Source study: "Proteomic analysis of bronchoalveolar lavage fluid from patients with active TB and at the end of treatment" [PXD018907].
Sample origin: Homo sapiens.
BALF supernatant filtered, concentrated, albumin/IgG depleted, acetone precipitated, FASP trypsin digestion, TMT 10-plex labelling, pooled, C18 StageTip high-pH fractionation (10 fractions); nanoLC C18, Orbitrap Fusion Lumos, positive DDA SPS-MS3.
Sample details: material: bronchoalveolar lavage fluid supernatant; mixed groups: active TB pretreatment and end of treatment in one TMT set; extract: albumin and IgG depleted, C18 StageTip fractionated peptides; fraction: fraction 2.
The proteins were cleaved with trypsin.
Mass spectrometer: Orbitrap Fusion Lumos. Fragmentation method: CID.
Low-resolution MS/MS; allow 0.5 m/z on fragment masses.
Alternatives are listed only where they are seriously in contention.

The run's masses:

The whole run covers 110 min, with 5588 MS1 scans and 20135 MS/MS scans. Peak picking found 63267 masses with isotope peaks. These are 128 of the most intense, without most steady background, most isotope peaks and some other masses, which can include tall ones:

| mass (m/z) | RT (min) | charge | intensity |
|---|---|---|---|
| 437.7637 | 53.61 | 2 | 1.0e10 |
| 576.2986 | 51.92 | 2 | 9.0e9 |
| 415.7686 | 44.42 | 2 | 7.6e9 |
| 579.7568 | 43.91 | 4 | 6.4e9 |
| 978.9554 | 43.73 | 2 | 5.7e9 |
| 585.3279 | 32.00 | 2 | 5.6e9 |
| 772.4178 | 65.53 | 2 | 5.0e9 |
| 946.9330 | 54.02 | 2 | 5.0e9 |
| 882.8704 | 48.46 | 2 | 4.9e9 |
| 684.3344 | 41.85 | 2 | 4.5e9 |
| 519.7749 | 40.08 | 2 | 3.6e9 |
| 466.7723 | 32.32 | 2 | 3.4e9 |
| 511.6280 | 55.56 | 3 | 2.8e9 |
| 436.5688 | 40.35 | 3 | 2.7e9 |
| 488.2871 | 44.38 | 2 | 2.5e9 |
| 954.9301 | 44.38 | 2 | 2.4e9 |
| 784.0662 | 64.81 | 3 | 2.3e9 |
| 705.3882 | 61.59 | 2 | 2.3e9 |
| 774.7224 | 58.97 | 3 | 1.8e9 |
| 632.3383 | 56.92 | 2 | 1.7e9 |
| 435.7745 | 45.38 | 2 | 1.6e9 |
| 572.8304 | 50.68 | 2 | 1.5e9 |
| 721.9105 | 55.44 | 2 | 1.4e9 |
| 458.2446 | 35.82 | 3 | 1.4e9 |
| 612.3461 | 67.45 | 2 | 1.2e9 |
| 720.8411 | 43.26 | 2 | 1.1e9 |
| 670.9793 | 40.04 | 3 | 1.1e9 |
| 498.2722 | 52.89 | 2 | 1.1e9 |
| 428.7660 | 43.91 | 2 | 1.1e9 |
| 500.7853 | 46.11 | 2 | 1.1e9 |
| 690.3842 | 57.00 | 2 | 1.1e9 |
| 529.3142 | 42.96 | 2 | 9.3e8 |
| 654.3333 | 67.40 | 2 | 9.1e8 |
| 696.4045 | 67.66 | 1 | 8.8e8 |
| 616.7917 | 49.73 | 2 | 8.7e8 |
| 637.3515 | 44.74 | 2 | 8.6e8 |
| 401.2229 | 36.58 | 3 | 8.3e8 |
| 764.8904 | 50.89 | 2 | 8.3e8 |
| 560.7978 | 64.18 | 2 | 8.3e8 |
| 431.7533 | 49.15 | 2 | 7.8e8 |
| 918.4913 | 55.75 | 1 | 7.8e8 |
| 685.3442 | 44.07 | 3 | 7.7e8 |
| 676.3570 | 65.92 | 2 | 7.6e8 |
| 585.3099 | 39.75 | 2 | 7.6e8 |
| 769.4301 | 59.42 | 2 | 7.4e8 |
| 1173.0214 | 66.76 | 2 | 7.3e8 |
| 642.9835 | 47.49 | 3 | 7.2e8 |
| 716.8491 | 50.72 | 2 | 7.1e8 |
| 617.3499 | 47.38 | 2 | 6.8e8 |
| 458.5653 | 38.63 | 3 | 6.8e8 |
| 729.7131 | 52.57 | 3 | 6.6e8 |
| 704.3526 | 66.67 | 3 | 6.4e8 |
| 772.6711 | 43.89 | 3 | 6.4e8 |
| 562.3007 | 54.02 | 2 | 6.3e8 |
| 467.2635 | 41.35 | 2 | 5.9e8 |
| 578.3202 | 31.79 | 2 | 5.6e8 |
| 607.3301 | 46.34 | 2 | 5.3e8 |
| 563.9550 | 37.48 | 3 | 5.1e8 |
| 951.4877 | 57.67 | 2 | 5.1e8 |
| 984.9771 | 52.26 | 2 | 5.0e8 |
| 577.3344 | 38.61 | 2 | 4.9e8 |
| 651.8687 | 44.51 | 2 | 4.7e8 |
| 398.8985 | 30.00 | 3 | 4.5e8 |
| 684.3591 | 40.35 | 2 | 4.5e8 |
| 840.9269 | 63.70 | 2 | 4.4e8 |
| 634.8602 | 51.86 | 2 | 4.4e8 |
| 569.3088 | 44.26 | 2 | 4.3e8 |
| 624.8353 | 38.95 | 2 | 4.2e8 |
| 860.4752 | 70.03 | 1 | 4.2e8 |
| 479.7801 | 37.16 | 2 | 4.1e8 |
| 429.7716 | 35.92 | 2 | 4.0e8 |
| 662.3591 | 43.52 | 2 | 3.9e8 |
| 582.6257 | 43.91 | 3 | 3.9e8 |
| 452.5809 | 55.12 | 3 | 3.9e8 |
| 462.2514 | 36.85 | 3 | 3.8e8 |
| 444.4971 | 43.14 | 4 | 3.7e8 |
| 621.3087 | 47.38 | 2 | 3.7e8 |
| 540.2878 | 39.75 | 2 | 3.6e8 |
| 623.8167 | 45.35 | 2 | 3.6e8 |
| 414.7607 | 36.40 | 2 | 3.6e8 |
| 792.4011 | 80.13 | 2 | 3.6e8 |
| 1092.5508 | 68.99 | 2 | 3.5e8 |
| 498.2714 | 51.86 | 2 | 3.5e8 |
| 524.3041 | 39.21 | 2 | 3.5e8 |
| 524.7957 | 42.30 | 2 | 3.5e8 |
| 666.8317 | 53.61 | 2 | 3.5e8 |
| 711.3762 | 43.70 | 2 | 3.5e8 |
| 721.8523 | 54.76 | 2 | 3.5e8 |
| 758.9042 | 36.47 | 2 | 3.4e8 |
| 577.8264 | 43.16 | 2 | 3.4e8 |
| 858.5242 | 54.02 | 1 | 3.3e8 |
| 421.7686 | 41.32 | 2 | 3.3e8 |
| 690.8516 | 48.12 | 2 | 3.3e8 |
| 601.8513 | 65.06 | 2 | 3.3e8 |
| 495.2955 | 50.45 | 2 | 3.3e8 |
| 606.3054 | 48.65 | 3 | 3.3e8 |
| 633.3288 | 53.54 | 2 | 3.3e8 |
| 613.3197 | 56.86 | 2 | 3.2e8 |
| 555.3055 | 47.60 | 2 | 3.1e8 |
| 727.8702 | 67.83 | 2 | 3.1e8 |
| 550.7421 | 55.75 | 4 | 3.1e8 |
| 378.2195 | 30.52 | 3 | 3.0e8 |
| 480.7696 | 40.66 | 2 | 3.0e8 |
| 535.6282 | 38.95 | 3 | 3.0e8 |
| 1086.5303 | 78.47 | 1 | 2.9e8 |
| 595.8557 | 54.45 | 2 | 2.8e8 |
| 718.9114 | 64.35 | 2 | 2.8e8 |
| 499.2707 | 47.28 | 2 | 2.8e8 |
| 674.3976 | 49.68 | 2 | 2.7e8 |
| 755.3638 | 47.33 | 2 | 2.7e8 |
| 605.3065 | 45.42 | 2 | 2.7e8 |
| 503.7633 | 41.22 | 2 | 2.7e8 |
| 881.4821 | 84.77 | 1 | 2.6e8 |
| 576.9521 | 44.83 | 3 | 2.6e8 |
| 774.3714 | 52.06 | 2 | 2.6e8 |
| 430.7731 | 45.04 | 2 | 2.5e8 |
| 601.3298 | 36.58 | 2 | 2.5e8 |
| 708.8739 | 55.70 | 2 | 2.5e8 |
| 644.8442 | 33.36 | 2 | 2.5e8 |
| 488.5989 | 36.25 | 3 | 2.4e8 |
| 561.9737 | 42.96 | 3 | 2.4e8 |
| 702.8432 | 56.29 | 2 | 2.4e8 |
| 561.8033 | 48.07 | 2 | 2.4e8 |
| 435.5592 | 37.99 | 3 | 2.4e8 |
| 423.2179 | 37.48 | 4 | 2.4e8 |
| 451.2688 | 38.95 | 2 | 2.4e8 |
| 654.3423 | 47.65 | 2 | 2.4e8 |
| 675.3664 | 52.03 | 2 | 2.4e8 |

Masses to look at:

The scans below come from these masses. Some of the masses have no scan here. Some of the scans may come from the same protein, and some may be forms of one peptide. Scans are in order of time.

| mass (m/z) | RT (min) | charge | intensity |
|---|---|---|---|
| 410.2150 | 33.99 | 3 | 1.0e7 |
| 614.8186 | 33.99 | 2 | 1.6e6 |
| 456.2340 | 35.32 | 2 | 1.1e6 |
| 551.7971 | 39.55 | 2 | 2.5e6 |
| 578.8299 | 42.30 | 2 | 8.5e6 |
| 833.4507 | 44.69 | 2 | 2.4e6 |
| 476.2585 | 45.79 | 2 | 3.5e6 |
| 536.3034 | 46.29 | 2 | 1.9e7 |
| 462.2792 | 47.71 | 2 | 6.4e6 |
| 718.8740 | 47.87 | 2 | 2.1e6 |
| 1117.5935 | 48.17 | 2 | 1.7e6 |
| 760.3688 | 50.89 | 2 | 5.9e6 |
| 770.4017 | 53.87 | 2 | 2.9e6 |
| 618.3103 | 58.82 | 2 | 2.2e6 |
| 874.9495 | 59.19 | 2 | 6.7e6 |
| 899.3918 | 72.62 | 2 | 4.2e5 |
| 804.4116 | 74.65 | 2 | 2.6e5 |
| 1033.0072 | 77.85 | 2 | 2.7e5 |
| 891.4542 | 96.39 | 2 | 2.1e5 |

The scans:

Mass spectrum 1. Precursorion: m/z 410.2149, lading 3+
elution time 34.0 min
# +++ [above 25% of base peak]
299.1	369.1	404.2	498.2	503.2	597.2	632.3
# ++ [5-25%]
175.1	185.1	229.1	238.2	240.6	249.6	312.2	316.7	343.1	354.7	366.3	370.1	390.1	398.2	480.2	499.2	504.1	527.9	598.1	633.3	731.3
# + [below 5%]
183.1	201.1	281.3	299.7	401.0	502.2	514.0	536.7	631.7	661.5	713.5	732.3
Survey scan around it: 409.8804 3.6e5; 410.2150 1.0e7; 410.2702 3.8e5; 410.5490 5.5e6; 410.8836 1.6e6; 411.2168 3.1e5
Explained peaks:
  175.1 y1
  312.2 y2
  369.1 y3
  185.1 y3++
  498.2 y4
  249.6 y4++
  597.2 y5
  299.1 y5++
  390.1 b1
  503.2 b2
  632.3 b3
  316.7 b3++
  731.3 b4
  366.3 b4++
  527.9 b7++
  480.2 y4-H2O
  240.6 y4-H2O++
  404.2 precursor-H2O+++
  370.1 y3 isotope
  499.2 y4 isotope
  504.1 b2 isotope
  598.1 y5 isotope
  633.3 b3 isotope
  732.3 b4 isotope
Leading candidate: [TMT6plex]-C[Carbamidomethyl]LEVEGHR
Confidence in the match: 0.99
Alternatives: none
Source protein: Coagulation factor XII (F12, P00748)

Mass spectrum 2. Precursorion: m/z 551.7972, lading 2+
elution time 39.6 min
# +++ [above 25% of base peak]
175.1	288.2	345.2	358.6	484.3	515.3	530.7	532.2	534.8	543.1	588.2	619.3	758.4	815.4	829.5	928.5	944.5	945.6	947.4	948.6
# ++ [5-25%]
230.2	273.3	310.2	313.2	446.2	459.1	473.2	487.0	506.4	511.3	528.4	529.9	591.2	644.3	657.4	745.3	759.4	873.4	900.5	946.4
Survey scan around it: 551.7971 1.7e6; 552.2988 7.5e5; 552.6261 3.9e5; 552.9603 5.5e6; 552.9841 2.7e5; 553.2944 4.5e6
Explained peaks:
  175.1 y1
  484.3 y4
  644.3 y5
  758.4 y6
  345.2 b1
  459.1 b2
  619.3 b3
  829.5 b5
  928.5 b6
  591.2 a3
  900.5 a6
  543.1 precursor-H2O++
  759.4 y6 isotope
Leading candidate: [TMT6plex]-DNC[Carbamidomethyl]PLVR
Confidence in the match: 0.98
Alternatives: none
Source protein: Cartilage oligomeric matrix protein (COMP, P49747)

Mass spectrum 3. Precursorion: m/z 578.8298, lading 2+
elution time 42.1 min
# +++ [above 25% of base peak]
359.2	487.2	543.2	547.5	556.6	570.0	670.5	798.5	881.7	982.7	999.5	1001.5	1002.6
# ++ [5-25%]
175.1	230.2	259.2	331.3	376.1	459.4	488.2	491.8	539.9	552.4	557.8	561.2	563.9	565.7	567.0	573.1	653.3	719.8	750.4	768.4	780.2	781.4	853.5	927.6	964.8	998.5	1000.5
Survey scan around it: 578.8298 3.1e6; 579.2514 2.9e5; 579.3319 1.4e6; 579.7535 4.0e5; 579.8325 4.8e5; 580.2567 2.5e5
Explained peaks:
  175.1 y1
  670.5 y6
  798.5 y7
  359.2 b1
  487.2 b2
  768.4 b5
  881.7 b6
  982.7 b7
  259.2 y2-NH3
  781.4 y7-NH3
  750.4 b5-H2O
  331.3 a1
  459.4 a2
  556.6 a3
  853.5 a6
  570.0 precursor-H2O++
  488.2 b2 isotope
Leading candidate: [TMT6plex]-EQPPSLTR
Confidence in the match: 0.99
Alternatives: none
Source protein: Coagulation factor XII (F12, P00748)

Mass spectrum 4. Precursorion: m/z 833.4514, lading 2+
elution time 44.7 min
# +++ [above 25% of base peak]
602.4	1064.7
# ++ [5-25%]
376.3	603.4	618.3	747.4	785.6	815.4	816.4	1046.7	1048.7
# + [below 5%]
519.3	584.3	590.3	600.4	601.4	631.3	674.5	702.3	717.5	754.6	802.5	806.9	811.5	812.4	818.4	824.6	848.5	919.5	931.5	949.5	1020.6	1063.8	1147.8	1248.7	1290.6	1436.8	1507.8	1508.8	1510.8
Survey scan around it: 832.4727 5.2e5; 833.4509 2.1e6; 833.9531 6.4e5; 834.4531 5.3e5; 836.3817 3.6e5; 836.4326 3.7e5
Explained peaks:
  376.3 y1
  602.4 y3
  717.5 y4
  919.5 y6
  519.3 b3
  618.3 b4
  747.4 b5
  848.5 b6
  949.5 b7
  1064.7 b8
  1290.6 b10
  600.4 b4-H2O
  931.5 b7-H2O
  824.6 precursor-H2O++
  603.4 y3 isotope
Leading candidate: [TMT6plex]-STTVETTDPEK[TMT6plex]
Confidence in the match: 0.99
Alternatives: none
Source protein: Rab GDP dissociation inhibitor alpha (GDI1, P31150)

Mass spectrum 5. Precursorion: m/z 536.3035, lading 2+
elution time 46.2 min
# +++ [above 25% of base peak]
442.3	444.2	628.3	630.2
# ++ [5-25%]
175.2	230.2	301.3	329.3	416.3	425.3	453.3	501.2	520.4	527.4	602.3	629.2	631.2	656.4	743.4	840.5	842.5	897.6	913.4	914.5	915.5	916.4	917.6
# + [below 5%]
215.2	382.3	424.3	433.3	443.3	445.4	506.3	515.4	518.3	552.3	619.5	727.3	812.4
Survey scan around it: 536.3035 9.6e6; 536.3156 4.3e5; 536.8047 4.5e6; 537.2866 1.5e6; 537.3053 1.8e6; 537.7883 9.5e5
Explained peaks:
  175.2 y1
  442.3 y4
  628.3 y6
  743.4 y7
  329.3 b1
  444.2 b2
  501.2 b3
  630.2 b4
  727.3 b5
  840.5 b6
  897.6 b7
  215.2 y2-NH3
  424.3 y4-H2O
  425.3 y4-NH3
  301.3 a1
  416.3 a2
  602.3 a4
  812.4 a6
  527.4 precursor-H2O++
  443.3 y4 isotope
  445.4 b2 isotope
  629.2 y6 isotope
  631.2 b4 isotope
Leading candidate: [TMT6plex]-VDGEPLGR
Confidence in the match: 0.99
Alternatives: none
Source protein: Peptidyl-prolyl cis-trans isomerase A (PPIA, P62937)

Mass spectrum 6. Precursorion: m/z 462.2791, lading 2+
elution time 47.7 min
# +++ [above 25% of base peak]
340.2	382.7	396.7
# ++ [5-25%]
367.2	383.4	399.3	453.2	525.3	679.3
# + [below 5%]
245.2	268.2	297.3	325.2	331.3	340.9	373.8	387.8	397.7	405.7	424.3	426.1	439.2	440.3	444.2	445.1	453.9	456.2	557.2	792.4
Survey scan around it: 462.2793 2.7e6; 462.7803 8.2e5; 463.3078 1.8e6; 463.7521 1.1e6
Explained peaks:
  245.2 y2
  399.3 y4
  557.2 y6
  367.2 b1
  525.3 b3
  679.3 b5
  340.2 b5++
  396.7 b6++
  453.2 precursor-H2O++
Leading candidate: [TMT6plex]-HTGPGIL
Confidence in the match: 0.98
Alternatives: none
Source protein: Peptidyl-prolyl cis-trans isomerase A (PPIA, P62937) (or a close relative)

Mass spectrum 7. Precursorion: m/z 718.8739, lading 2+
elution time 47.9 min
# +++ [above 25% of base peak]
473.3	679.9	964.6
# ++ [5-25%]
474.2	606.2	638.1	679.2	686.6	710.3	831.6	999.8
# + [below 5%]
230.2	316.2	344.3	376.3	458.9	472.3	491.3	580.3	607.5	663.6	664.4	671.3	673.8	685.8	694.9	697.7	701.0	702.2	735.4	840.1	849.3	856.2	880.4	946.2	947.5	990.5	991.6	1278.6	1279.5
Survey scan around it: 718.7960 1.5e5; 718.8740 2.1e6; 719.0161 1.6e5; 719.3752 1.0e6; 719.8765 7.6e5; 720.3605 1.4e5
Explained peaks:
  376.3 y1
  473.3 y2
  702.2 y4
  491.3 b2
  606.2 b3
  735.4 b4
  964.6 b6
  947.5 b6-NH3
Leading candidate: [TMT6plex]-NFDENDPK[TMT6plex]
Confidence in the match: 0.99
Alternatives: none
Source protein: Rab GDP dissociation inhibitor alpha (GDI1, P31150)

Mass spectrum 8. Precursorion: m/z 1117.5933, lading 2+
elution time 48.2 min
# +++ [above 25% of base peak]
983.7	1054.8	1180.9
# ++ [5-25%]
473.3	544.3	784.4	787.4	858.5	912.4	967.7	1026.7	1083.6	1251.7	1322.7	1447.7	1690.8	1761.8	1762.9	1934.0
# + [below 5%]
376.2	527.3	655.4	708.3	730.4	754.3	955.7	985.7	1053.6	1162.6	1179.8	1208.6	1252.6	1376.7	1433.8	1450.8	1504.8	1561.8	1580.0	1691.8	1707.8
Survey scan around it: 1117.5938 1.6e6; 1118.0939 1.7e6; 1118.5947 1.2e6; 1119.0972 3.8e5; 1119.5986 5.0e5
Explained peaks:
  376.2 y1
  473.3 y2
  544.3 y3
  730.4 y5
  787.4 y6
  858.5 y7
  1083.6 y10
  1180.9 y11
  1251.7 y12
  1322.7 y13
  1450.8 y14
  1580.0 y15
  1707.8 y16
  1934.0 y18
  967.7 y18++
  784.4 b5
  912.4 b6
  983.7 b7
  1054.8 b8
  1208.6 b10
  1376.7 b12
  1447.7 b13
  1504.8 b14
  1690.8 b16
  1761.8 b17
  1162.6 y11-H2O
  1433.8 y14-NH3
  1026.7 y9 or a8
  1252.6 y12 isotope
  1691.8 b16 isotope
  1762.9 b17 isotope
Leading candidate: [TMT6plex]-APEQEQAAPGPAAGGEAPK[TMT6plex]
Confidence in the match: 0.99
Alternatives: none
Source protein: Brain acid soluble protein 1 (BASP1, P80723)

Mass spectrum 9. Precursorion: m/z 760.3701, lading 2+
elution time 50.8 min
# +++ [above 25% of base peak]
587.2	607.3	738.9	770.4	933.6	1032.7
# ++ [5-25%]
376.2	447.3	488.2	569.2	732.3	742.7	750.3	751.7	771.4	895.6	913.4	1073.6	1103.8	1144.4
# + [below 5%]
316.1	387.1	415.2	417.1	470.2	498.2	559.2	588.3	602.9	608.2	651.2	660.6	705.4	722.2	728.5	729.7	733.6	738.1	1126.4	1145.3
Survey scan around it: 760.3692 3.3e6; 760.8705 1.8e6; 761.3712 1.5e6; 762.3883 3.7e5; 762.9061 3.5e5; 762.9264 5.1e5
Explained peaks:
  376.2 y1
  447.3 y2
  607.3 y3
  770.4 y4
  933.6 y5
  1032.7 y6
  602.9 y8++
  660.6 y9++
  316.1 b3
  417.1 b4
  488.2 b5
  587.2 b6
  750.3 b7
  913.4 b8
  1144.4 b10
  470.2 b5-H2O
  569.2 b6-H2O
  732.3 b7-H2O
  1126.4 b10-H2O
  559.2 a6
  588.3 b6 isotope
  608.2 y3 isotope
  771.4 y4 isotope
  1145.3 b10 isotope
Leading candidate: AEDTAVYYC[Carbamidomethyl]AK[TMT6plex]
Confidence in the match: 0.99
Alternatives: none
Source protein: Immunoglobulin heavy variable 3-30-5 (IGHV3-30-5, P0DP03) (or a close relative)

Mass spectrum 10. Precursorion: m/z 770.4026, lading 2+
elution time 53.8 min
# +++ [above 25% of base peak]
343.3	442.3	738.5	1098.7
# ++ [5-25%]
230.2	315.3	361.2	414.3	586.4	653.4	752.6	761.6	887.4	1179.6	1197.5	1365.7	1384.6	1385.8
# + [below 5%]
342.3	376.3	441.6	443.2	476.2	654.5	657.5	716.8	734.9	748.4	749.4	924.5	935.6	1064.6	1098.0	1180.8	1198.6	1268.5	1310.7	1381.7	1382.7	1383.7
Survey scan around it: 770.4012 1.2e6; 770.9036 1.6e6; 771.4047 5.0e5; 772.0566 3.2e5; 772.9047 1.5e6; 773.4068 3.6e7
Explained peaks:
  361.2 y3
  476.2 y4
  887.4 y8
  1098.7 y10
  1197.5 y11
  343.3 b1
  442.3 b2
  653.4 b4
  935.6 b7
  1064.6 b8
  1179.6 b9
  1365.7 b11
  315.3 a1
  414.3 a2
  761.6 precursor-H2O++
  443.2 b2 isotope
  654.5 b4 isotope
  1198.6 y11 isotope
Leading candidate: [TMT6plex]-LVPNPGQEDADR
Confidence in the match: 0.99
Alternatives: none
Source protein: Cartilage oligomeric matrix protein (COMP, P49747)

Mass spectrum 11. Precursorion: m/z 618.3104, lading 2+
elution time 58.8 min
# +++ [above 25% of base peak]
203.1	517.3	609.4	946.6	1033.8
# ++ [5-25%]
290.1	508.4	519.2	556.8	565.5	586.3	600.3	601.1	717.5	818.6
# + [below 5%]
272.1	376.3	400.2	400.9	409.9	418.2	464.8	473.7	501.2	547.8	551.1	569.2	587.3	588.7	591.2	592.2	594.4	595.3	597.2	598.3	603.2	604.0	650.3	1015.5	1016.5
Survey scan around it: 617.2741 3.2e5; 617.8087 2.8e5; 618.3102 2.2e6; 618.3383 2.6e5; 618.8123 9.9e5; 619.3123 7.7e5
Explained peaks:
  203.1 y2
  290.1 y3
  418.2 y4
  519.2 y5
  650.3 y6
  586.3 b3
  717.5 b4
  818.6 b5
  946.6 b6
  1033.8 b7
  272.1 y3-H2O
  400.2 y4-H2O
  501.2 y5-H2O
  569.2 b3-NH3
  1015.5 b7-H2O
  609.4 precursor-H2O++
  587.3 b3 isotope
Leading candidate: [TMT6plex]-DIQMTQSPS
Confidence in the match: 0.99
Alternatives: none
Source protein: Immunoglobulin kappa light chain (P0DOX7) (or a close relative)

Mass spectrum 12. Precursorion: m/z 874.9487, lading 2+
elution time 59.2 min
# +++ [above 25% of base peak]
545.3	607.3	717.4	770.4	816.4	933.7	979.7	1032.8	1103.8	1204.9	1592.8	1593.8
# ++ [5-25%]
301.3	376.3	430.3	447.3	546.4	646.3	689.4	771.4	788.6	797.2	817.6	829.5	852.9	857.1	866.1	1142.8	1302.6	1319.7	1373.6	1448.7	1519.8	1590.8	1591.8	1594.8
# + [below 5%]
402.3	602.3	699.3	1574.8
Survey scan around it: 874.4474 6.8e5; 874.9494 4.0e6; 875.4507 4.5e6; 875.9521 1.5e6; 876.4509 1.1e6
Compared with scan 9, the neutral mass is about 229.16 Da heavier. Recurring here: that scan's y1, y2, y3, y4, y5 and y6. Shifted by that mass: scan 9's b3 to 545.3, b4 to 646.3, b5 to 717.4, b6 to 816.4, b7 to 979.7.
Explained peaks:
  376.3 y1
  447.3 y2
  607.3 y3
  770.4 y4
  933.7 y5
  1032.8 y6
  1204.9 y8
  1319.7 y9
  1448.7 y10
  301.3 b1
  430.3 b2
  545.3 b3
  646.3 b4
  717.4 b5
  816.4 b6
  979.7 b7
  1302.6 b9
  1373.6 b10
  699.3 b5-H2O
  402.3 a2
  689.4 a5
  788.6 a6
  866.1 precursor-H2O++
  546.4 b3 isotope
  771.4 y4 isotope
  817.6 b6 isotope
Leading candidate: [TMT6plex]-AEDTAVYYC[Carbamidomethyl]AK[TMT6plex]
Confidence in the match: 0.99
Alternatives: none
Source protein: Immunoglobulin heavy variable 3-30-5 (IGHV3-30-5, P0DP03) (or a close relative)

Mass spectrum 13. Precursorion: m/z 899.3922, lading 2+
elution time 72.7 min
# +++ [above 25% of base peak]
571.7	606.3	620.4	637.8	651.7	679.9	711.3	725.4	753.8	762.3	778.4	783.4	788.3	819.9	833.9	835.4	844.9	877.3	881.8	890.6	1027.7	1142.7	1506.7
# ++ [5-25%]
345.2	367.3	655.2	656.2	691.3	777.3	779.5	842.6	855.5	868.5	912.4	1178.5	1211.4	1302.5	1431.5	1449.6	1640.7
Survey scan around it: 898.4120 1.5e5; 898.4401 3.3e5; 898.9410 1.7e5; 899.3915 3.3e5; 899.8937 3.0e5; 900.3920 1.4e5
Explained peaks:
  1178.5 y9
  1431.5 y12
  367.3 b1
  620.4 b4
  783.4 b5
  912.4 b6
  1027.7 b7
  1142.7 b8
  571.7 b8++
  1302.5 b9
  651.7 b9++
  1449.6 b10
  725.4 b10++
  1506.7 b11
  753.8 b11++
  833.9 b12++
  890.6 precursor-H2O++
Leading candidate: [TMT6plex]-HGPVYEDDC[Carbamidomethyl]FGC[Carbamidomethyl]L
Confidence in the match: 0.99
Alternatives: none
Source protein: Acylamino-acid-releasing enzyme (APEH, P13798)

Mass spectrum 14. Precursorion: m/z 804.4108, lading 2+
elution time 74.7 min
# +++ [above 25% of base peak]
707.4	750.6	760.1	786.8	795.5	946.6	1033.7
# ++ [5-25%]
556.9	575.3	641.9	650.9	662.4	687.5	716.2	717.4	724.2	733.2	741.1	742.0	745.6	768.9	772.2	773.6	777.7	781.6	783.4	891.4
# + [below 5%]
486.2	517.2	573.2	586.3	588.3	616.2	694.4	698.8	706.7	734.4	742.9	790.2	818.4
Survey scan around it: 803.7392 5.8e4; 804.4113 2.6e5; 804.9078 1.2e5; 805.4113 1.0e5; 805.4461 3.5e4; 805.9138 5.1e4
Compared with scan 11, this peptide measures about 372.20 Da heavier. The peaks in common include that scan's b3, b4, b5, b6 and b7. Shifted by that mass: scan 11's y2 to 575.3 (y6 here), y3 to 662.4 (y7 here), y5 to 891.4 (y9 here).
Explained peaks:
  575.3 y6
  662.4 y7
  891.4 y9
  586.3 b3
  717.4 b4
  818.4 b5
  946.6 b6
  1033.7 b7
  795.5 precursor-H2O++
Leading candidate: [TMT6plex]-DIQMTQSPSTLSA
Confidence in the match: 0.85
Alternatives: none
Source protein: Immunoglobulin kappa light chain (P0DOX7) (or a close relative)

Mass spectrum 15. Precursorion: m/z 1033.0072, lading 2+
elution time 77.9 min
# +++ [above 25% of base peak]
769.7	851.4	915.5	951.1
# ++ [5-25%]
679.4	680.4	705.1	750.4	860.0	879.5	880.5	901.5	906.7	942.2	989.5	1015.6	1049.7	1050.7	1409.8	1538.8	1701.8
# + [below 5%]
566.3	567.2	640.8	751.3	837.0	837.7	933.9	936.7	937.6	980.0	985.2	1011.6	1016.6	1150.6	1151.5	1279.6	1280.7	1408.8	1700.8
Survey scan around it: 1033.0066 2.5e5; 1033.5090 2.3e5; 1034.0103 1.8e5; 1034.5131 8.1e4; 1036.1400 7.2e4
Explained peaks:
  915.5 y7
  566.3 b3
  679.4 b4
  750.4 b5
  879.5 b6
  936.7 b7
  1049.7 b8
  1150.6 b9
  1279.6 b10
  1408.8 b11
  705.1 b11++
  769.7 b12++
  1700.8 b13
  851.4 a6 or b13++
  751.3 b5 isotope
  880.5 b6 isotope
Leading candidate: [TMT6plex]-QHALAEGLTEEEYQAF
Confidence in the match: 0.99
Alternatives: none
Source protein: Dipeptidyl peptidase 3 (DPP3, Q9NY33)

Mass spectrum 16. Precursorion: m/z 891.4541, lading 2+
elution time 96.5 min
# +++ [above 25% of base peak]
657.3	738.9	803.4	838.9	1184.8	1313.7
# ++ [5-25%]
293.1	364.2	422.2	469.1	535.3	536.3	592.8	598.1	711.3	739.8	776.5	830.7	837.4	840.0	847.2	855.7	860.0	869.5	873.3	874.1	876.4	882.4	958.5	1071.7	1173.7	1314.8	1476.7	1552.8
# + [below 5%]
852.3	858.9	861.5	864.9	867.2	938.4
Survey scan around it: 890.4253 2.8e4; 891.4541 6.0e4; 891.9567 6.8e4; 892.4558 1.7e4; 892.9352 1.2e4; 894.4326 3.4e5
Explained peaks:
  469.1 y4
  598.1 y5
  711.3 y6
  830.7 b6
  958.5 b7
  1071.7 b8
  1184.8 b9
  1313.7 b10
  1476.7 b11
  882.4 precursor-H2O++
  1314.8 b10 isotope
Leading candidate: [TMT6plex]-LEGSDVQLLEYEAS
Confidence in the match: 0.90
Alternatives: none
Source protein: Dipeptidyl peptidase 3 (DPP3, Q9NY33)

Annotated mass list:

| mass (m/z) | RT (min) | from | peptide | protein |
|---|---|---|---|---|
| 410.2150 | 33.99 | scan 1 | [TMT6plex]-C[Carbamidomethyl]LEVEGHR | F12 |
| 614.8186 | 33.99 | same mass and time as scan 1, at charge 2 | [TMT6plex]-C[Carbamidomethyl]LEVEGHR | F12 |
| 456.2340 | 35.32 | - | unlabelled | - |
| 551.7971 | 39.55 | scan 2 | [TMT6plex]-DNC[Carbamidomethyl]PLVR | COMP |
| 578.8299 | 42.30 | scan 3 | [TMT6plex]-EQPPSLTR | F12 |
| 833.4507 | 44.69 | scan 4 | [TMT6plex]-STTVETTDPEK[TMT6plex] | GDI1 |
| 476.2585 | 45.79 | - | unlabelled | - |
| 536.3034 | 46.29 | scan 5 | [TMT6plex]-VDGEPLGR | PPIA |
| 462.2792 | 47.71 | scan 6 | [TMT6plex]-HTGPGIL | PPIA (or a close relative) |
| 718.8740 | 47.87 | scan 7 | [TMT6plex]-NFDENDPK[TMT6plex] | GDI1 |
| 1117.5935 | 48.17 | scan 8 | [TMT6plex]-APEQEQAAPGPAAGGEAPK[TMT6plex] | BASP1 |
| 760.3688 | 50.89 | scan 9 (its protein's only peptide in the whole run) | AEDTAVYYC[Carbamidomethyl]AK[TMT6plex] | IGHV3-30-5 (or a close relative) (rests on one peptide) |
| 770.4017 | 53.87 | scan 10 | [TMT6plex]-LVPNPGQEDADR | COMP |
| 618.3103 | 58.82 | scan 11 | [TMT6plex]-DIQMTQSPS | Immunoglobulin kappa light chain (P0DOX7) (or a close relative) |
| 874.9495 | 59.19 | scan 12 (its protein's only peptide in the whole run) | [TMT6plex]-AEDTAVYYC[Carbamidomethyl]AK[TMT6plex] | IGHV3-30-5 (or a close relative) (rests on one peptide) |
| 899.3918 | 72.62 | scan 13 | [TMT6plex]-HGPVYEDDC[Carbamidomethyl]FGC[Carbamidomethyl]L | APEH |
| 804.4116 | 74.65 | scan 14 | [TMT6plex]-DIQMTQSPSTLSA | Immunoglobulin kappa light chain (P0DOX7) (or a close relative) |
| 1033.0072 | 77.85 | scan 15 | [TMT6plex]-QHALAEGLTEEEYQAF | DPP3 |
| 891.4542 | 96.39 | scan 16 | [TMT6plex]-LEGSDVQLLEYEAS | DPP3 |

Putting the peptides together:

- Scans 1 and 3: 2 peptides of Coagulation factor XII (F12, P00748). These scans cover residues 189-196 and 346-353 of its 615 residues.
- Scans 2 and 10: 2 peptides of Cartilage oligomeric matrix protein (COMP, P49747). These scans cover residues 326-332 and 486-497 of its 757 residues.
- Scans 4 and 7: 2 peptides of Rab GDP dissociation inhibitor alpha (GDI1, P31150). These scans cover residues 149-156 and 354-364 of its 447 residues.
- Scans 5 and 6: 2 peptides of Peptidyl-prolyl cis-trans isomerase A (PPIA, P62937). These scans cover residues 12-19 and 92-98 of its 165 residues. 1 of the peptides could also come from a close relative.
- Scans 11 and 14: 2 peptides of Immunoglobulin kappa light chain (P0DOX7). These scans cover residues 1-13 of its 214 residues. Each could also come from a close relative.
- Scans 15 and 16: 2 peptides of Dipeptidyl peptidase 3 (DPP3, Q9NY33). These scans cover residues 77-92 and 679-692 of its 737 residues.